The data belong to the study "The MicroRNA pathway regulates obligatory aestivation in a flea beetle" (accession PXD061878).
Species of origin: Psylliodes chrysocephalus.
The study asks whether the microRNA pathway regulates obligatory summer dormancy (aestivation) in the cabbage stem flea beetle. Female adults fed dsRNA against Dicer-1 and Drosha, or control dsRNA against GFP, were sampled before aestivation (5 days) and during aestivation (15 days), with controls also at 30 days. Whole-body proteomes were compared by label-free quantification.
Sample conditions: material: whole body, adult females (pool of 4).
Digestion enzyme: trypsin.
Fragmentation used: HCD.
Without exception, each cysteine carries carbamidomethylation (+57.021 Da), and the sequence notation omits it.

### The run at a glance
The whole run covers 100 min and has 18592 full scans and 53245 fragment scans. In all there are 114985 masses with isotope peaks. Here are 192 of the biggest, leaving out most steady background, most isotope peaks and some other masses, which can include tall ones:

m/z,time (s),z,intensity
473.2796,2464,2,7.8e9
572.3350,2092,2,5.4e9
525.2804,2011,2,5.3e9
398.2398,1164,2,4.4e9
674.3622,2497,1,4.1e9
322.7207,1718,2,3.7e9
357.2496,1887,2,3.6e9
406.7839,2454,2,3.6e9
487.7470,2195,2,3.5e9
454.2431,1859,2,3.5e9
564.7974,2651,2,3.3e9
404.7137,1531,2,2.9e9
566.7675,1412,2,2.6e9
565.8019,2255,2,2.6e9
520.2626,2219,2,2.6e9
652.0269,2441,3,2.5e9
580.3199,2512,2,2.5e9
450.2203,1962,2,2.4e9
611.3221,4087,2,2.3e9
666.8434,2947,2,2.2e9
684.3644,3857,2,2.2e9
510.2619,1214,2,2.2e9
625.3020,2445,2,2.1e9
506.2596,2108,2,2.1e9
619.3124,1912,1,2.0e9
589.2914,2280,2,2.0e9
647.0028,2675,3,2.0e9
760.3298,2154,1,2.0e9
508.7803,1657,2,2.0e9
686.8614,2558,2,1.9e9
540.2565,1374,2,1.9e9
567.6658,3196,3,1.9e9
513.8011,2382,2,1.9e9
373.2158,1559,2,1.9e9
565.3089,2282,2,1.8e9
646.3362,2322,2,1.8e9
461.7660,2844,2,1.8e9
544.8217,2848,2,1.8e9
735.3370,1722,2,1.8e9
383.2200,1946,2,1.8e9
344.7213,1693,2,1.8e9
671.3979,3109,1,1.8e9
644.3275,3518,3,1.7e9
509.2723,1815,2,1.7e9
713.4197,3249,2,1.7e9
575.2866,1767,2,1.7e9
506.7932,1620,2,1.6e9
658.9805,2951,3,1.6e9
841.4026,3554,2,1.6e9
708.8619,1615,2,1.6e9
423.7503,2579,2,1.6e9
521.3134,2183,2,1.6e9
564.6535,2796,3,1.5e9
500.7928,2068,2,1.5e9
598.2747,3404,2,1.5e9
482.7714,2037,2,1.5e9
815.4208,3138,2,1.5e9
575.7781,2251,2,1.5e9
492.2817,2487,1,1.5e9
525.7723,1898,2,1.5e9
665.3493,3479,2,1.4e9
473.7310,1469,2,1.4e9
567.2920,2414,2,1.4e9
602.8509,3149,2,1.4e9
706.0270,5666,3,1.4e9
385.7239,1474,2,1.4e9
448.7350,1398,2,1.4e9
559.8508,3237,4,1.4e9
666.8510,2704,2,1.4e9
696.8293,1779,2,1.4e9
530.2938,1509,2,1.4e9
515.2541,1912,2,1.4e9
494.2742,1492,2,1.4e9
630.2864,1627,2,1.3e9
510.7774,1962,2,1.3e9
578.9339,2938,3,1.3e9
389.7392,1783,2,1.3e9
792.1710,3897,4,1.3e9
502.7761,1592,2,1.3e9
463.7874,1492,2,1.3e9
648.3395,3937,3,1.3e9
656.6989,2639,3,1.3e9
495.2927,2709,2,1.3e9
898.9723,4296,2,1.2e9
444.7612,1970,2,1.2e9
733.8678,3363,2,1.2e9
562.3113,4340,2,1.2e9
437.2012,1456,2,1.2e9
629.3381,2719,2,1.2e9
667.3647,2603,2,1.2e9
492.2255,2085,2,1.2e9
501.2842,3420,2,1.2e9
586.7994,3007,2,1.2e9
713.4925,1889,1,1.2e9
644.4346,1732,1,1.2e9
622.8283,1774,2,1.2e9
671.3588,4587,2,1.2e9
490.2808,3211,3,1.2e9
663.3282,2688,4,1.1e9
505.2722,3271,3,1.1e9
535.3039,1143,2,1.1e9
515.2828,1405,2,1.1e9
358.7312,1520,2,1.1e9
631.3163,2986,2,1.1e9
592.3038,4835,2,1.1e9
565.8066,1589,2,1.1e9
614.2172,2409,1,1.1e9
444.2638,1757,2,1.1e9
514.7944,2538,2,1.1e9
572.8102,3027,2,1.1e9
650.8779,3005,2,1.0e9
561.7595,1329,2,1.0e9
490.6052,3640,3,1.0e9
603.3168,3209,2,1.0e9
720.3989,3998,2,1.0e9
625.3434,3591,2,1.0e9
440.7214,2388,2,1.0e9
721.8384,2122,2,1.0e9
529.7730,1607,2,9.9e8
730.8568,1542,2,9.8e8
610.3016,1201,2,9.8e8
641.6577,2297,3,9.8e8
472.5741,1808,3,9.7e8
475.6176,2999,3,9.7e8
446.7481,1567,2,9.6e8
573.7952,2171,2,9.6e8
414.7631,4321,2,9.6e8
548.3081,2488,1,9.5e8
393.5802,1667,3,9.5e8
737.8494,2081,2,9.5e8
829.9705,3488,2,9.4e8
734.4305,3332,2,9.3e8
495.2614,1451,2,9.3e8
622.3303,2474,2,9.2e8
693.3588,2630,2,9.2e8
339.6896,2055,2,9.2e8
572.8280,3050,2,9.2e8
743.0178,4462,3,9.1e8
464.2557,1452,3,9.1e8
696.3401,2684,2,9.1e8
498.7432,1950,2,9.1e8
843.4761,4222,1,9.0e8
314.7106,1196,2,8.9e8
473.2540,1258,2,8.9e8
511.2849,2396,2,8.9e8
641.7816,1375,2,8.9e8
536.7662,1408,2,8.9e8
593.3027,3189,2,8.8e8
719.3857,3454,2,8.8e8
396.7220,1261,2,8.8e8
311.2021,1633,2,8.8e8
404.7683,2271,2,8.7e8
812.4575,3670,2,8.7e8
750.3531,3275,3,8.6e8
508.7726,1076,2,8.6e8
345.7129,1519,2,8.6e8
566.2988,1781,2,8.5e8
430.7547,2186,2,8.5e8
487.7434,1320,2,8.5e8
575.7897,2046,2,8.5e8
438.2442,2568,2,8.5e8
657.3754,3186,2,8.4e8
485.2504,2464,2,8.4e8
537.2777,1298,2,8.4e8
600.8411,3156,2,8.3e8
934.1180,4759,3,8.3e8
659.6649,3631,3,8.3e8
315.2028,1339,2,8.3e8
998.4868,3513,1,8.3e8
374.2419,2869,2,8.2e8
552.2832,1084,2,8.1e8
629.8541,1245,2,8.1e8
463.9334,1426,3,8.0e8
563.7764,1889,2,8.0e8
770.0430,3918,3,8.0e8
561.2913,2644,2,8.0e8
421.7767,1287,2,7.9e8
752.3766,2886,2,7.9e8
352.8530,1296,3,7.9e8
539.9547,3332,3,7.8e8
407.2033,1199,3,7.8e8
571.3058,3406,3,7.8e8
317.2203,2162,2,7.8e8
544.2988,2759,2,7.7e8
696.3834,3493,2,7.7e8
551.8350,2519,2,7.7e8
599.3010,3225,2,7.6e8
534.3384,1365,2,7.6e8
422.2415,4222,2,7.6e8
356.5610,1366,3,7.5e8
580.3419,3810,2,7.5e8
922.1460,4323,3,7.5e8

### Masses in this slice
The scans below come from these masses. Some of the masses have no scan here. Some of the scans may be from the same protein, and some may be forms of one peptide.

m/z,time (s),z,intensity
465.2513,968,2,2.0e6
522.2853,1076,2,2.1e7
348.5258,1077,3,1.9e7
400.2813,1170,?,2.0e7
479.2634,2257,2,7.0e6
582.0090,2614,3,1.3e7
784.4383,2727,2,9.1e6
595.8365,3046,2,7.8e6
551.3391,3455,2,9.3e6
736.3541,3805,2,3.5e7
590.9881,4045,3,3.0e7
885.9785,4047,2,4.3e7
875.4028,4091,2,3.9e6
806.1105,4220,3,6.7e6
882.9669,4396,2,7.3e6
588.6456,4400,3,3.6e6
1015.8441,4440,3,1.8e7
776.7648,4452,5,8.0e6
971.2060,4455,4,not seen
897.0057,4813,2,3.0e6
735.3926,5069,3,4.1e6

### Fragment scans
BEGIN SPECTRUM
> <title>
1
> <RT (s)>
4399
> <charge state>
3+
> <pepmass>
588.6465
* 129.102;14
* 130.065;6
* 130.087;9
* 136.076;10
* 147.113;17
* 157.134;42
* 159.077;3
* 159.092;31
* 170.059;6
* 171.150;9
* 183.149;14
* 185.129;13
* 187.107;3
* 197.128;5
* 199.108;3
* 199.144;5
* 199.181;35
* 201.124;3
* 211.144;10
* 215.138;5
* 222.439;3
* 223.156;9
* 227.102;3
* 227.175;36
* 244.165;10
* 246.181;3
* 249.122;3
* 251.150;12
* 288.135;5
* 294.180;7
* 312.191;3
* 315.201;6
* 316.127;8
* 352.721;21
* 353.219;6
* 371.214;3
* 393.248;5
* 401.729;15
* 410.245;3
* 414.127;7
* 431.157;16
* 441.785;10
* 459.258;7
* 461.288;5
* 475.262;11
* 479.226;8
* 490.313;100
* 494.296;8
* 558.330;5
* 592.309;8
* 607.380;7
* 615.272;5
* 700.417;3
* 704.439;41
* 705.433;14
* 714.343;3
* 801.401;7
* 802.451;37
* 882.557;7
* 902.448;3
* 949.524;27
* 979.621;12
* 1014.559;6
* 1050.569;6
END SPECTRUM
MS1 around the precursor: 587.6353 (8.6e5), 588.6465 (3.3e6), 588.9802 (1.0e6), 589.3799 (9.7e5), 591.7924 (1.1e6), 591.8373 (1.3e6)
Ranked matches:
1. AIWEDVTGSTPLTFVK | 99%
Protein: Ankyrin (PSYICH_LOCUS1177, A0A9P0G6T4)
Assignments:
y1-H2O 129.102
y1-NH3 130.087
y1 147.113
a2 157.134
immonium W 159.092
b2 185.129
y3^2 197.128
y2 246.181
int(TPL-H2O) 294.180
int(TPL) 312.191
y6^2 352.721
b3 371.214
y3 393.248
int(WED) 431.157
int(PLTF) 459.258
y9^2 475.262
y4 494.296
int(PLTFV) 558.330
y5 607.380
b5 615.272
y6 704.439
b6 714.343
y9 949.524
y10 1050.569

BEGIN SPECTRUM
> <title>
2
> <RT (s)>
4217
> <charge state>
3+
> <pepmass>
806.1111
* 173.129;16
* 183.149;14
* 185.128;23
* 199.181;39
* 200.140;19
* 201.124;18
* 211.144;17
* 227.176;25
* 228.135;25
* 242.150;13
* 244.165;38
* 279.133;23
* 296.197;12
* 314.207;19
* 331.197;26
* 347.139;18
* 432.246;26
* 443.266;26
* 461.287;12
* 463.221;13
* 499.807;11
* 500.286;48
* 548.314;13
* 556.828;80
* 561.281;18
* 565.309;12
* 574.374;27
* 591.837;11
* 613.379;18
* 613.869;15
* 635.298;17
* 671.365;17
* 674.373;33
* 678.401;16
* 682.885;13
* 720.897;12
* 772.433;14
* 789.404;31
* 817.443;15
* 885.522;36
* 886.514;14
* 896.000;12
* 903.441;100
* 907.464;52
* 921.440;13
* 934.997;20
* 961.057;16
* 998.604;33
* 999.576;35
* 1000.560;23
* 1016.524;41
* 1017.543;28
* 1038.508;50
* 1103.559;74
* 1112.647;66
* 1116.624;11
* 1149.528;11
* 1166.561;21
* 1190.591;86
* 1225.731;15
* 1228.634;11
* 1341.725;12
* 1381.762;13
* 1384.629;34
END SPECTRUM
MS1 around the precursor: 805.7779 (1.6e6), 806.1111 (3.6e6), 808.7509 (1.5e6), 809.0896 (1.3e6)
Ranked matches:
1. IPILHPDVLNLSSINDLETSPK with an M+1 precursor | 99%
Protein: Ankyrin (PSYICH_LOCUS1177, A0A9P0G6T4)
Assignments:
int(LS-CO) 173.129
a2 183.149
int(IL-CO) 199.181
int(LN-CO) 200.140
int(LS) 201.124
b2 211.144
int(IL) 227.176
int(LN) 228.135
y2 244.165
y3 331.197
y4 432.246
b8^2 443.266
int(PILH) 461.287
b9^2 499.807
b10-NH3^2 548.314
b10^2 556.828
y5 561.281
b5 574.374
y6 674.373
y7 789.404
b8 885.522
y8 903.441
b9 998.604
y9 1016.524
y10 1103.559
b10 1112.647
y11 1190.591
b11 1225.731

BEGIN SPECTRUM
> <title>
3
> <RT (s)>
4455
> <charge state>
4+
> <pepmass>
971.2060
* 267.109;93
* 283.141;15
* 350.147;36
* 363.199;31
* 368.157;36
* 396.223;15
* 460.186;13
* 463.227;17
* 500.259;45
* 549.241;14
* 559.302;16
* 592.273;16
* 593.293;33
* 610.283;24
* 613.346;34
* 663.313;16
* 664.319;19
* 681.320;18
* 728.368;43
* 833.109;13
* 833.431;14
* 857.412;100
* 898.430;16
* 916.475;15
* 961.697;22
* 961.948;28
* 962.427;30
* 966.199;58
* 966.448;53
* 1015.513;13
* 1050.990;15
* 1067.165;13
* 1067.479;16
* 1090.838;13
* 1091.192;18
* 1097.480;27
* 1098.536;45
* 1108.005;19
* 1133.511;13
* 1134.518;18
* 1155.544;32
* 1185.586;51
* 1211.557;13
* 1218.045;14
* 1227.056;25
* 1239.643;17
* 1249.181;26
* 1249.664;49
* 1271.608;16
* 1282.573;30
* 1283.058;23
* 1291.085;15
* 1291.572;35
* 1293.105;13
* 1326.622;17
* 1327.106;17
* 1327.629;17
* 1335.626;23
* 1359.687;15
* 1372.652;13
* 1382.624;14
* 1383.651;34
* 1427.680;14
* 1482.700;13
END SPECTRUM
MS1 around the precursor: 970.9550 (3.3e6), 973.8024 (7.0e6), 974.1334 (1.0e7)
Ranked matches:
1. EHTLEASEEAIQDVLN[+0.9840]HSFDGEELSQIEDLHTSR with an M+2 precursor | 65%
2. EHTLEASEEAIQDVLNHSFDGEELSQIEDLHTSR with an M+3 precursor | 20%
3. something else | 15%
Protein: Ankyrin (PSYICH_LOCUS1177, A0A9P0G6T4)
Assignments, assuming the first:
b2 267.109
b3-H2O 350.147
y3 363.199
b3 368.157
b4-H2O 463.227
y4 500.259
b10^2 549.241
b5-H2O 592.273
y10^2 593.293
b5 610.283
y5 613.346
b6-H2O 663.313
b6-H2O 13C 664.319
b6 681.320
y6 728.368
y7 857.412
precursor-H2O^4 966.199
precursor-NH3^4 966.448
y28^3 1067.165
b19-H2O^2 1067.479
y29^3 1090.838
b10 1097.480
y19^2 1108.005
y20-H2O^2 1155.544
y10 1185.586
b22-H2O^2 1218.045
b22^2 1227.056
y22^2 1271.608
b23-H2O^2 1282.573
b23-NH3^2 1283.058
b23^2 1291.572
y23-H2O^2 1326.622
y23-NH3^2 1327.106
y23^2 1335.626
b25-H2O^2 1382.624
y24-NH3^2 1383.651
y25^2 1427.680

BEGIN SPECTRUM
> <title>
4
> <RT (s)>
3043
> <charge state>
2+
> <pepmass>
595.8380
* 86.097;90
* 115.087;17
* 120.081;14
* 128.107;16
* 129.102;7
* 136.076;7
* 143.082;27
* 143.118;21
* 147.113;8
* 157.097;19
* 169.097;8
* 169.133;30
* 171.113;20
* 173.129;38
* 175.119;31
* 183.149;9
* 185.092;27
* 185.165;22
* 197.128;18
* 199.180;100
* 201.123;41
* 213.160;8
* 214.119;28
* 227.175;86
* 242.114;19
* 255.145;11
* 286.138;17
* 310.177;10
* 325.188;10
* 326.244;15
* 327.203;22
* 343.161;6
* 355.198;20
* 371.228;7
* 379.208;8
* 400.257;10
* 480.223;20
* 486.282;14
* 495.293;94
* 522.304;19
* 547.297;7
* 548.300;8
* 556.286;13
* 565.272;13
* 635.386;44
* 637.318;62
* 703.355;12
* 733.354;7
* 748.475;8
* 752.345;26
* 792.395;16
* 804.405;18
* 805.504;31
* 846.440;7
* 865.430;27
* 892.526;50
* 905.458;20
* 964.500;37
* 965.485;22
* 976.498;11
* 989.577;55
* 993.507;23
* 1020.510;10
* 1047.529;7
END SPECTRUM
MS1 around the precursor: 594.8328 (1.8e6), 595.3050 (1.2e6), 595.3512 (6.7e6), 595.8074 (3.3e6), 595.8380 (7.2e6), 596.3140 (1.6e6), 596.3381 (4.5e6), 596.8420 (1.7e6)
Ranked matches:
1. LLVIDPTEYK | 99%
Protein: Coatomer subunit alpha (PSYICH_LOCUS14962, A0A9P0GIN8)
Assignments:
immonium L/I 86.097
y1-H2O 129.102
immonium Y 136.076
y1 147.113
a2 199.180
b2 227.175
y2 310.177
b3 326.244
y5 637.318
y6 752.345
y7 865.430
y8 964.500
Likely also present: VADINLADFGR/2 at m/z 595.81, with b2 171.113, y1 175.119, b3 286.138, y3 379.208, y5 565.272, y7 792.395, y9 1020.510

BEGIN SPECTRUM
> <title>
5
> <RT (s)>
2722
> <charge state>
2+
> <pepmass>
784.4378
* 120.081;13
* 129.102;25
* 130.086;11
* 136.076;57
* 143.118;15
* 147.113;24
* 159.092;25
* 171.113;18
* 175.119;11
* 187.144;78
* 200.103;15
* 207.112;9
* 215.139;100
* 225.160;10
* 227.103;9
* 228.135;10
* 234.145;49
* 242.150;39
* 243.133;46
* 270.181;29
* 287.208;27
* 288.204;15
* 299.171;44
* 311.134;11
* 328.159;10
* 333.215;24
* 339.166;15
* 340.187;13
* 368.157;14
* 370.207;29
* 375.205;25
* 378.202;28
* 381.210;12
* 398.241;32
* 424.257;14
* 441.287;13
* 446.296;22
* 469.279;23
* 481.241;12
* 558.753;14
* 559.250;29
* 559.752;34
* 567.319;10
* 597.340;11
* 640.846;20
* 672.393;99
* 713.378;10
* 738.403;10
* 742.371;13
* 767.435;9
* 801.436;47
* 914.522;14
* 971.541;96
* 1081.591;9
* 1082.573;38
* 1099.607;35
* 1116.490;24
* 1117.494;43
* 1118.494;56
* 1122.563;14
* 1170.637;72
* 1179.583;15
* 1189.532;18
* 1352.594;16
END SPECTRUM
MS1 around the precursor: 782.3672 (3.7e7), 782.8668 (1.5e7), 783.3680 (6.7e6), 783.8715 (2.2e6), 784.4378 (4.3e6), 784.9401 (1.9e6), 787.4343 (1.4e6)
Ranked matches:
1. VGLQAQGIEPELVSK | 99%
Protein: Ankyrin (PSYICH_LOCUS1177, A0A9P0G6T4)
Assignments:
a2 129.102
y1-NH3 130.086
int(GL-CO) 143.118
y1 147.113
int(GL) 171.113
int(QA) 200.103
int(IE-CO) 215.139
int(EP) 227.103
y2 234.145
int(LQ) 242.150
int(IE) 243.133
b3 270.181
int(GLQ) 299.171
int(QAQ) 328.159
y3 333.215
int(IEP) 340.187
int(GLQA) 370.207
b4-NH3 381.210
b4 398.241
y4 446.296
b5 469.279
b6 597.340
y12-H2O^2 640.846
y6 672.393
b8 767.435
y7 801.436
y8 914.522
y9 971.541
y10-H2O 1081.591
y10-NH3 1082.573
y10 1099.607
b11 1122.563
y11 1170.637

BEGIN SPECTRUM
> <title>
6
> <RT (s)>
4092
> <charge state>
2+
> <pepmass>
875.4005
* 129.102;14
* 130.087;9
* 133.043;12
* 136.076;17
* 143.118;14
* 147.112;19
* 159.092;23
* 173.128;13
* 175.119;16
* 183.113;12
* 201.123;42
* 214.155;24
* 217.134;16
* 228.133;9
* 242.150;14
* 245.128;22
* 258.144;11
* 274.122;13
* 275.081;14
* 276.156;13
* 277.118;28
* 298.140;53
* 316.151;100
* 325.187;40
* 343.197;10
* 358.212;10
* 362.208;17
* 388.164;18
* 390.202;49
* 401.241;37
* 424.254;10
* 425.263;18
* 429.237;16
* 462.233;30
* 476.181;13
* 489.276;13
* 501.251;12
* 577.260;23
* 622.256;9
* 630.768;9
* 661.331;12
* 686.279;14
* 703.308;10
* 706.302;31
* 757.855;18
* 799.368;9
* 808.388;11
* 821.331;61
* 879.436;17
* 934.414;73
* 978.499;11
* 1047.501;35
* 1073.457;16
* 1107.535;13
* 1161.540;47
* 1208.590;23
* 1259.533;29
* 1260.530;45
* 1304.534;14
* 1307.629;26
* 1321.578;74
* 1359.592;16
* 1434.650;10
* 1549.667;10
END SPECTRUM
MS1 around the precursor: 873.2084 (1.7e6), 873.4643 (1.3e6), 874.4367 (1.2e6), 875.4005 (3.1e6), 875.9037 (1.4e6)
Ranked matches:
1. LSDICNLLDEDWEK | 99%
Protein: Ankyrin (PSYICH_LOCUS1177, A0A9P0G6T4)
Assignments:
y1-H2O 129.102
y1-NH3 130.087
immonium C(cam) 133.043
y1 147.112
immonium W 159.092
a2 173.128
b2-H2O 183.113
b2 201.123
int(NL) 228.133
y2-H2O 258.144
int(IC) 274.122
int(CN) 275.081
y2 276.156
b3-H2O 298.140
b3 316.151
int(ICN) 388.164
a4 401.241
b4 429.237
y3 462.233
int(SDIC) 476.181
int(ICNL) 501.251
y4 577.260
b6-NH3 686.279
b6 703.308
y5 706.302
b7-NH3 799.368
y6 821.331
y7 934.414
y8 1047.501
y9 1161.540
y10-NH3 1304.534
y10 1321.578
y11 1434.650
y12 1549.667

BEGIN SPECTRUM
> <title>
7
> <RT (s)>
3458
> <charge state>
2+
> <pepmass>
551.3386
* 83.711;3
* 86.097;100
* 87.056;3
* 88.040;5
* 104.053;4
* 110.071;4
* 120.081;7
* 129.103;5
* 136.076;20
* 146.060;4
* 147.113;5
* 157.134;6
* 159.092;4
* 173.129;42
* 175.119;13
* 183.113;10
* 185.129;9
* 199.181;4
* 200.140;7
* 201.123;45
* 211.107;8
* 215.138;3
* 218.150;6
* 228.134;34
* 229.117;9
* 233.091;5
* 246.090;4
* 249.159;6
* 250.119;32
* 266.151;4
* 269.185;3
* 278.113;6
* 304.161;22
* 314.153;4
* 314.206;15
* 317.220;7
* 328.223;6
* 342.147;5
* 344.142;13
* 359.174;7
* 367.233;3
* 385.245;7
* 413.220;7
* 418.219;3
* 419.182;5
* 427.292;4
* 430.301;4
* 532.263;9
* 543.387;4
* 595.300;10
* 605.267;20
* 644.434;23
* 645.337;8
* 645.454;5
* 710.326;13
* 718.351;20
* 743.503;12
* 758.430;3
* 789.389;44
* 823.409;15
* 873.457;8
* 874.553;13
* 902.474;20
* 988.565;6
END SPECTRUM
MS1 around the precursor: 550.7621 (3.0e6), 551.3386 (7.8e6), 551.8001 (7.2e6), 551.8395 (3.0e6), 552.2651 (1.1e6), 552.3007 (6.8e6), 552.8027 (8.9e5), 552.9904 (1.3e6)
Ranked matches:
1. INMVTLLVAK | 99%
Protein: Ankyrin (PSYICH_LOCUS1177, A0A9P0G6T4)
Assignments:
immonium L/I 86.097
immonium N 87.056
immonium M 104.053
y1-H2O 129.103
y1 147.113
a2 200.140
y2-NH3 201.123
b2-NH3 211.107
y2 218.150
b2 228.134
y6-NH3^2 314.206
y3 317.220
int(TLL) 328.223
b3-NH3 342.147
b3 359.174
int(VTLL) 427.292
y4 430.301
y5 543.387
y6 644.434
y7 743.503
Likely also present: SLIALWDER/2 at m/z 551.80, with y1 175.119, y2 304.161, b4 385.245, y4 605.267, y5 718.351, y6 789.389, y7 902.474

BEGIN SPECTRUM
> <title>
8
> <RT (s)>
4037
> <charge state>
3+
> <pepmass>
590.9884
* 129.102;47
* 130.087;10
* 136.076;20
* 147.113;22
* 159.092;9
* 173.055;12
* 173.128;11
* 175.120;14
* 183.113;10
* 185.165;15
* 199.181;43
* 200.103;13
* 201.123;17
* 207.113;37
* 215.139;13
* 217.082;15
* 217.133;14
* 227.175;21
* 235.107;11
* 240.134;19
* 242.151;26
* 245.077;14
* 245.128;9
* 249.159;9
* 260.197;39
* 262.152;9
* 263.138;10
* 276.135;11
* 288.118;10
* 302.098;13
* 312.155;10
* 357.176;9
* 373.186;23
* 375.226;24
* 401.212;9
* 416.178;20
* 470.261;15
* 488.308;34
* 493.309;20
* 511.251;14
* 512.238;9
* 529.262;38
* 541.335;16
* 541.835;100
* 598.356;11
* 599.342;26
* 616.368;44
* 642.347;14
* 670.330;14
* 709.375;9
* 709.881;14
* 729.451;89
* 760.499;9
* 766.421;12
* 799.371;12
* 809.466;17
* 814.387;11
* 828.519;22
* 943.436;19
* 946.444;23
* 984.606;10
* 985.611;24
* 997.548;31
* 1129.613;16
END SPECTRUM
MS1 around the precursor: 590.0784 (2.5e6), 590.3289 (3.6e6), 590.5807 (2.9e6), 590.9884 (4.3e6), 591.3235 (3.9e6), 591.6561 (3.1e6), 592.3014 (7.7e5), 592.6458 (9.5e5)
Ranked matches:
1. ISEAQIGDEVLQLDLK | 99%
Protein: Ubiquitin-like domain-containing protein (PSYICH_LOCUS4333, A0A9P0GA22)
Assignments:
y1-H2O 129.102
y1-NH3 130.087
y1 147.113
a2 173.128
b2-H2O 183.113
b2 201.123
y2 260.197
int(SEA) 288.118
int(GDE) 302.098
b3-H2O 312.155
int(QLD) 357.176
y3 375.226
int(SEAQ) 416.178
int(EVLQ) 470.261
y4 488.308
b5-H2O 511.251
b5-NH3 512.238
b5 529.262
y5-H2O 598.356
y5-NH3 599.342
y5 616.368
b6 642.347
y6 729.451
b8 814.387
y7 828.519
b9 943.436
y10 1129.613

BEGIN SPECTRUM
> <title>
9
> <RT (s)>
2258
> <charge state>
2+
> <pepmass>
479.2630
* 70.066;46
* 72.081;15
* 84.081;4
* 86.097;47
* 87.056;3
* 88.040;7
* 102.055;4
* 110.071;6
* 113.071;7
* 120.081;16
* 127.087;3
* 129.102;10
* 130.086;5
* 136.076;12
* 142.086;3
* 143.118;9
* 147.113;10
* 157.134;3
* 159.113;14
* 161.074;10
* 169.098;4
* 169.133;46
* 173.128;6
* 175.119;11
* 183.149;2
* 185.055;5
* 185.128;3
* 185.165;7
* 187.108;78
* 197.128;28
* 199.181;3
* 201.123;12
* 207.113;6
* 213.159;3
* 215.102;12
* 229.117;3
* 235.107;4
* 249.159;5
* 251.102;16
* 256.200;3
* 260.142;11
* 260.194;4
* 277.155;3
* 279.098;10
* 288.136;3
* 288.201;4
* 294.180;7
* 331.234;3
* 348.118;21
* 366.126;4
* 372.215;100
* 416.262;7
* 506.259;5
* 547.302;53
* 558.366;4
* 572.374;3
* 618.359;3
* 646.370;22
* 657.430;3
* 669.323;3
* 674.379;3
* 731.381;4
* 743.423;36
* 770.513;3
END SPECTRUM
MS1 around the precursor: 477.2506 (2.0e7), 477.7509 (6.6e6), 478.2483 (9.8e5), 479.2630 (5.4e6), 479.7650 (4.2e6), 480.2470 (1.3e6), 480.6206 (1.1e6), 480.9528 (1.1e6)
Ranked matches:
1. DVPVMQIR | 99%
Protein: Coatomer subunit alpha (PSYICH_LOCUS14962, A0A9P0GIN8)
Assignments:
immonium P 70.066
immonium V 72.081
immonium L/I 86.097
a1 88.040
int(VP-CO) 169.133
y1 175.119
a2 187.108
int(VP) 197.128
b2 215.102
y2 288.201
y6^2 372.215
y3 416.262
y4 547.302
y5 646.370
y6 743.423

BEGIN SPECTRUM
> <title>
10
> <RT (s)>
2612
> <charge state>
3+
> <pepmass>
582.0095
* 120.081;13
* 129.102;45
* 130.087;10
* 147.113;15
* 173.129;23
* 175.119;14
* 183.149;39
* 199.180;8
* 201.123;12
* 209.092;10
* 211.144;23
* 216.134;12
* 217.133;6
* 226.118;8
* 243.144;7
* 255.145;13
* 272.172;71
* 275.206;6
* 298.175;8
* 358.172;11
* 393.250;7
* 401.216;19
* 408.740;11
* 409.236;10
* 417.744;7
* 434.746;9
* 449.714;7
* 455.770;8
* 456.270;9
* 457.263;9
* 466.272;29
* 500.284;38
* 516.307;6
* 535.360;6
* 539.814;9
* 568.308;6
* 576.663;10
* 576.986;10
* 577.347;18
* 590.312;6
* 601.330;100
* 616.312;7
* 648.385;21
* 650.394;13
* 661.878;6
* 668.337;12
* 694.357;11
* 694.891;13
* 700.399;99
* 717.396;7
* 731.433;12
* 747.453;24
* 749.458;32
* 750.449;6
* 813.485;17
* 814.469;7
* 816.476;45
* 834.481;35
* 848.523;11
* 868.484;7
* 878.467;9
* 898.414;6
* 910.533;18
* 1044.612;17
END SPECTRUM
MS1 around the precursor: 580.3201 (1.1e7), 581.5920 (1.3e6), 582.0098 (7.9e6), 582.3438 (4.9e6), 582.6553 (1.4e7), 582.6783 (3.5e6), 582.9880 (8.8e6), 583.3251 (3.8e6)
Ranked matches:
1. LLGHGVAVSPIVTVEPR | 99%
Protein: Ankyrin (PSYICH_LOCUS1177, A0A9P0G6T4)
Assignments:
int(VT-CO) 173.129
y1 175.119
int(PI-CO) 183.149
a2 199.180
int(VT) 201.123
int(PI) 211.144
y2-NH3 255.145
y2 272.172
int(SPI) 298.175
y3 401.216
b9-H2O^2 408.740
b9^2 417.744
y8^2 455.770
y8^2 13C 456.270
b10-H2O^2 457.263
b10^2 466.272
y4 500.284
y10-H2O^2 539.814
b6 577.347
y5 601.330
b7 648.385
y6 700.399
b8 747.453
y7 813.485
b9-H2O 816.476
b9 834.481
y8 910.533
b11 1044.612
Likely also present: NKDPLNDTVVDLFKK/3 at m/z 582.66, with y1 147.113, b2 243.144, y2 275.206, b3 358.172, y4 535.360, b5 568.308, y6 749.458, y7 848.523

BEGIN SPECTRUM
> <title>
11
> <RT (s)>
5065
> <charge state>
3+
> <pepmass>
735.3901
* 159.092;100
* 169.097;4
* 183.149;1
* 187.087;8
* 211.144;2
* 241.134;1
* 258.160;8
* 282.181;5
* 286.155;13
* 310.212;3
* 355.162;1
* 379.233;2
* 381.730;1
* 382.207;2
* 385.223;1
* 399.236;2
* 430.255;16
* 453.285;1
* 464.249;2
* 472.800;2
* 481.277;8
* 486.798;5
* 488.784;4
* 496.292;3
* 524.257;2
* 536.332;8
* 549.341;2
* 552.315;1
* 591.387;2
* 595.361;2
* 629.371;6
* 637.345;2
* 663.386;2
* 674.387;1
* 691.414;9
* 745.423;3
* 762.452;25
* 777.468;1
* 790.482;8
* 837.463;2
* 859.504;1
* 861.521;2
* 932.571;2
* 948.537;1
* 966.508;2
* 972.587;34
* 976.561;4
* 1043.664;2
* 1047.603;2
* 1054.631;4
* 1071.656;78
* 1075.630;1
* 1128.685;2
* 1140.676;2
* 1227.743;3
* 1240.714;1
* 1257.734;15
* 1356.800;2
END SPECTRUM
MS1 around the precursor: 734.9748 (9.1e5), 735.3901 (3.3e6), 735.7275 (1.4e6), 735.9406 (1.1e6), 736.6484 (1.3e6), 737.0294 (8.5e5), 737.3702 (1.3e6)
Ranked matches: unassigned

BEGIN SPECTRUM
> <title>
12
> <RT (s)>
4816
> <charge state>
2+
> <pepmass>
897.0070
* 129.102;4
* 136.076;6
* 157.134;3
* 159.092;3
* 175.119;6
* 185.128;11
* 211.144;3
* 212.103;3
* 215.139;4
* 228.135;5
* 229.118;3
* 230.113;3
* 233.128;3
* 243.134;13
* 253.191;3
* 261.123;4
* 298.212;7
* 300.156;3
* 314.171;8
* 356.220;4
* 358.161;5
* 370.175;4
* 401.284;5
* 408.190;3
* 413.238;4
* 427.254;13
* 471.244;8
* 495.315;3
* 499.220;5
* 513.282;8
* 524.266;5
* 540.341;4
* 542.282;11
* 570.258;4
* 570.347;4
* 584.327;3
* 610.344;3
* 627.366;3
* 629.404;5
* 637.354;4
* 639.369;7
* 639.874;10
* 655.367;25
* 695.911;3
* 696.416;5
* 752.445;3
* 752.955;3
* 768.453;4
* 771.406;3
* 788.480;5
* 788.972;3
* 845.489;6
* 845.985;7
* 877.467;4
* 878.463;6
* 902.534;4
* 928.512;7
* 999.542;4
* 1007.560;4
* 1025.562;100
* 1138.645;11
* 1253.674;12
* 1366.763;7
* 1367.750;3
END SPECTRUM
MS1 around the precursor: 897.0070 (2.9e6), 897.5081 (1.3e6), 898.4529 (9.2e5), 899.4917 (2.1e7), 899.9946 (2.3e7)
Ranked matches:
1. LALELDIPPSDIDLIR | 99%
Protein: Ankyrin (PSYICH_LOCUS1177, A0A9P0G6T4)
Assignments:
a2 157.134
y1 175.119
b2 185.128
int(IP) 211.144
int(LE-CO) 215.139
int(LD) 229.118
int(LE) 243.134
b3 298.212
int(ALE) 314.171
int(LEL) 356.220
int(ELD) 358.161
y3 401.284
b4 427.254
int(LELD) 471.244
y9^2 513.282
b5 540.341
y5 629.404
b6-H2O 637.354
b6 655.367
b7 768.453
y8 928.512
y9-H2O 1007.560
y9 1025.562
y10 1138.645
y11 1253.674
y12 1366.763

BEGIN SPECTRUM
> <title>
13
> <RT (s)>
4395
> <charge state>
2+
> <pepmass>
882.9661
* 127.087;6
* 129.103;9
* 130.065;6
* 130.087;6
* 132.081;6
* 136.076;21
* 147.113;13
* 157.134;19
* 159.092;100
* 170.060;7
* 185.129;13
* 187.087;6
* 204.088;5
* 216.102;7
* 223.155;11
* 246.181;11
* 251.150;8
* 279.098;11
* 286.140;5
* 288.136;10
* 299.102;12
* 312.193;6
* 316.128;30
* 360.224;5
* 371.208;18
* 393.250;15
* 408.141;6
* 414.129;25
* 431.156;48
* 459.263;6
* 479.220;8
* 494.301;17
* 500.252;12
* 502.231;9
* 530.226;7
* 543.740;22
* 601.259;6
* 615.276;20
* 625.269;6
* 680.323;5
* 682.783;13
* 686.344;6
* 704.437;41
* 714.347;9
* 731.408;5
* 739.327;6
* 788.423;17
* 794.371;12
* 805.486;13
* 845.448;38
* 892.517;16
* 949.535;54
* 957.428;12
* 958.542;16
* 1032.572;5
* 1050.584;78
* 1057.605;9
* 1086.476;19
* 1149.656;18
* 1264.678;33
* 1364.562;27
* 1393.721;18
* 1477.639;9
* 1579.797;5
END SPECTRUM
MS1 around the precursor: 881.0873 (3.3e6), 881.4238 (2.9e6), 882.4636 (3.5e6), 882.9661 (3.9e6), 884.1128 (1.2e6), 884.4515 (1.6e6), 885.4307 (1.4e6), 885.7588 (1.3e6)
Ranked matches:
1. AIWEDVTGSTPLTFVK with an M+1 precursor | 99%
Protein: Ankyrin (PSYICH_LOCUS1177, A0A9P0G6T4)
Assignments:
y1-H2O 129.103
y1-NH3 130.087
y1 147.113
a2 157.134
immonium W 159.092
b2 185.129
y2 246.181
int(STP) 286.140
int(WE-CO) 288.136
int(TPL) 312.193
int(WE) 316.128
b3 371.208
y3 393.250
int(WED) 431.156
int(PLTF) 459.263
y4 494.301
b4 500.252
int(WEDV) 530.226
b5 615.276
y6 704.437
b6 714.347
y7 805.486
y8 892.517
y9 949.535
y10-H2O 1032.572
y10 1050.584
y11 1149.656
y12 1264.678
y13 1393.721
y14 1579.797

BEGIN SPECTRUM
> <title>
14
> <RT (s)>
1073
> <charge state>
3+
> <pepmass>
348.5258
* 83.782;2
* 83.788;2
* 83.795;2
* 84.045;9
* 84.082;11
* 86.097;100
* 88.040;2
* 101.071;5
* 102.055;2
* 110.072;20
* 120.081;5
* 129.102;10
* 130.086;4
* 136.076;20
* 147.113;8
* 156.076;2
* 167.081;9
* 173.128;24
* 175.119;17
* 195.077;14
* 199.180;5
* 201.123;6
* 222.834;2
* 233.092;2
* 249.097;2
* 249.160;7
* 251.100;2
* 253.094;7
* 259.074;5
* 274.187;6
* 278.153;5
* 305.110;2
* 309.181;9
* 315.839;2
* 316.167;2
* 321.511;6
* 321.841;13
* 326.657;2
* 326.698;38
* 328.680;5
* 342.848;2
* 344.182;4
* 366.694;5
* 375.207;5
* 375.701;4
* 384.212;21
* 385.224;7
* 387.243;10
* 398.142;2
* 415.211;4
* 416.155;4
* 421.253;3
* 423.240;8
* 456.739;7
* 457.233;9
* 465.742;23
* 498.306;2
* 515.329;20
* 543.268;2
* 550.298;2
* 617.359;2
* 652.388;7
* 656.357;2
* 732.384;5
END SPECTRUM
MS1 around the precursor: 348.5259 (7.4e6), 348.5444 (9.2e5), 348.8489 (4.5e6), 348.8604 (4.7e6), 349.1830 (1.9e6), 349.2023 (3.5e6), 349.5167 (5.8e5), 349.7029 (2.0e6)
Ranked matches:
1. IYDHQLVR | 99%
Protein: Ubiquitin-like domain-containing protein (PSYICH_LOCUS4333, A0A9P0GA22)
Assignments:
immonium Q-NH3 84.045
immonium L/I 86.097
immonium D 88.040
immonium Q 101.071
immonium H 110.072
immonium Y 136.076
y1 175.119
a2 249.160
int(DH) 253.094
y2 274.187
y5^2 326.698
precursor-NH3^3 342.848
y6-H2O^2 375.207
y6-NH3^2 375.701
y6^2 384.212
int(YDH) 416.155
y7-H2O^2 456.739
y7-NH3^2 457.233
y7^2 465.742
y4-NH3 498.306
y4 515.329
y5 652.388

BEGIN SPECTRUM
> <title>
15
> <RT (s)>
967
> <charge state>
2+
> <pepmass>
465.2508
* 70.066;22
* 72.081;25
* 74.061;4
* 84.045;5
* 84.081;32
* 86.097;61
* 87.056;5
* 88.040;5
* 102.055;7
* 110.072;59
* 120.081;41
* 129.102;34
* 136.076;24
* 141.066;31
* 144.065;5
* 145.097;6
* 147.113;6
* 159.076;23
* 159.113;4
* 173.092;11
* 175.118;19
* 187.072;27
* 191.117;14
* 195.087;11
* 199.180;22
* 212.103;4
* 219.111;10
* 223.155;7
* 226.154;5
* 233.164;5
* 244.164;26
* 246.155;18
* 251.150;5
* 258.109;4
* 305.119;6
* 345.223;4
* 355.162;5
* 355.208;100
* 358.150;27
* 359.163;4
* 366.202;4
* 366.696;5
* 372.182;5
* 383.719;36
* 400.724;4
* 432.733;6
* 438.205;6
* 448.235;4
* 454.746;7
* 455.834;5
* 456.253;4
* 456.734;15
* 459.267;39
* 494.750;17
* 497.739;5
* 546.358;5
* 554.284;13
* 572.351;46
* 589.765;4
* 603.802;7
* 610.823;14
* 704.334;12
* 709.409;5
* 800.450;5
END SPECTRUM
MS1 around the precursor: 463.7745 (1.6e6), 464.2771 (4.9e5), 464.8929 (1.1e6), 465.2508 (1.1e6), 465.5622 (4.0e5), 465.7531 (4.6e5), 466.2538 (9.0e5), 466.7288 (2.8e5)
Ranked matches:
1. YGHLNVAR | 99%
Protein: Ankyrin (PSYICH_LOCUS1177, A0A9P0G6T4)
Assignments:
immonium V 72.081
immonium L/I 86.097
immonium N 87.056
immonium H 110.072
immonium Y 136.076
y1 175.118
int(GH) 195.087
int(HL-CO) 223.155
y2 246.155
int(HL) 251.150
y3 345.223
y6^2 355.208
b3 358.150
y7^2 383.719
precursor-NH3^2 456.734
y4 459.267
y5 572.351
y6 709.409

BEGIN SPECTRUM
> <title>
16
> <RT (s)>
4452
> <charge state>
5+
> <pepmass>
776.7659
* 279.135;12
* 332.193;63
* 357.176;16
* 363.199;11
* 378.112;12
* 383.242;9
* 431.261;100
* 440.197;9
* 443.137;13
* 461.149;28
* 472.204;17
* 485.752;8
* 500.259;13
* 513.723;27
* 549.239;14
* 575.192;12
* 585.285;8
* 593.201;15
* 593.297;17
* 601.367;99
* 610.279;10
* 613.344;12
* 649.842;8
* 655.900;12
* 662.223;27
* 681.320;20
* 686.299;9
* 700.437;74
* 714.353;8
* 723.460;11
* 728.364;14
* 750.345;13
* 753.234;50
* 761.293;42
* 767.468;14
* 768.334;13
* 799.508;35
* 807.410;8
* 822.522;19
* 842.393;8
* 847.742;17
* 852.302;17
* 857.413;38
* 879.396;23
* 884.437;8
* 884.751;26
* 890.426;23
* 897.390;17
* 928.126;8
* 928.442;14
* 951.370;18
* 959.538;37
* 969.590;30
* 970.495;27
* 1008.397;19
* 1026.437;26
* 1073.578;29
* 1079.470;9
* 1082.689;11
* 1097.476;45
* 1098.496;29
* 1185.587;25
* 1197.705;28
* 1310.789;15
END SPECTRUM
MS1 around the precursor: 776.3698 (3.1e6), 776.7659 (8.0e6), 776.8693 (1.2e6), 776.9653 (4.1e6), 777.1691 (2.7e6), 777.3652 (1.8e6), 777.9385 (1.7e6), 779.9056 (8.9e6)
Ranked matches:
1. EHTLEASEEAIQDVLNHSFDGEELSQIEDLHTSR with an M+1 precursor | 85%
2. something else | 15%
Protein: Ankyrin (PSYICH_LOCUS1177, A0A9P0G6T4)
Assignments:
int(IQD) 357.176
y3 363.199
b8-H2O^2 440.197
y8^2 485.752
y4 500.259
b9^2 513.723
b10^2 549.239
y10^2 593.297
b5 610.279
y5 613.344
y11^2 649.842
b6 681.320
y12^2 714.353
y6 728.364
b7-H2O 750.345
y22^3 847.742
y7 857.413
b8-H2O 879.396
b16^2 890.426
b8 897.390
y24^3 928.126
y8 970.495
b9 1026.437
b10-H2O 1079.470
b10 1097.476
y19-H2O^2 1098.496
y10 1185.587

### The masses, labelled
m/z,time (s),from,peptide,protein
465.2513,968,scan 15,YGHLNVAR,Ankyrin (A0A9P0G6T4)
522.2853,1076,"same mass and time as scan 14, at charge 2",IYDHQLVR,Ubiquitin-like domain-containing protein (A0A9P0GA22)
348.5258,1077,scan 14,IYDHQLVR,Ubiquitin-like domain-containing protein (A0A9P0GA22)
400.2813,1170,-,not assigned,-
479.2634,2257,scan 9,DVPVMQIR,Coatomer subunit alpha (A0A9P0GIN8)
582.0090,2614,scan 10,LLGHGVAVSPIVTVEPR,Ankyrin (A0A9P0G6T4)
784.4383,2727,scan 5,VGLQAQGIEPELVSK,Ankyrin (A0A9P0G6T4)
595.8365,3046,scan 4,LLVIDPTEYK,Coatomer subunit alpha (A0A9P0GIN8)
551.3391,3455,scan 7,INMVTLLVAK,Ankyrin (A0A9P0G6T4)
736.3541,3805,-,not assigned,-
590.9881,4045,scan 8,ISEAQIGDEVLQLDLK,Ubiquitin-like domain-containing protein (A0A9P0GA22)
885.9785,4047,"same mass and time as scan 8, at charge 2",ISEAQIGDEVLQLDLK,Ubiquitin-like domain-containing protein (A0A9P0GA22)
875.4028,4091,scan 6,LSDICNLLDEDWEK,Ankyrin (A0A9P0G6T4)
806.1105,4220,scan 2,IPILHPDVLNLSSINDLETSPK with an M+1 precursor,Ankyrin (A0A9P0G6T4)
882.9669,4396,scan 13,AIWEDVTGSTPLTFVK with an M+1 precursor,Ankyrin (A0A9P0G6T4)
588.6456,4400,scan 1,AIWEDVTGSTPLTFVK,Ankyrin (A0A9P0G6T4)
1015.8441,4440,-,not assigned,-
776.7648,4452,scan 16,EHTLEASEEAIQDVLNHSFDGEELSQIEDLHTSR with an M+1 precursor,Ankyrin (A0A9P0G6T4)
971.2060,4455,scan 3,EHTLEASEEAIQDVLN[+0.9840]HSFDGEELSQIEDLHTSR with an M+2 precursor (uncertain),Ankyrin (A0A9P0G6T4)
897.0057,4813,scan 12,LALELDIPPSDIDLIR,Ankyrin (A0A9P0G6T4)
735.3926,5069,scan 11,not assigned,-

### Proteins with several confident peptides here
- Scans 1, 2, 3, 5, 6, 7, 10, 12, 13, 15 and 16: 9 peptides of Ankyrin (PSYICH_LOCUS1177, A0A9P0G6T4). These scans cover residues 255-264, 549-556, 1058-1091, 1147-1178, 1225-1240, 1449-1478 and 2006-2027 of its 2198 residues.
- Scans 4 and 9: 2 peptides of Coatomer subunit alpha (PSYICH_LOCUS14962, A0A9P0GIN8). These scans cover residues 353-360 and 592-601 of its 1220 residues.
- Scans 8 and 14: 2 peptides of Ubiquitin-like domain-containing protein (PSYICH_LOCUS4333, A0A9P0GA22). These scans cover residues 31-38 and 57-72 of its 74 residues.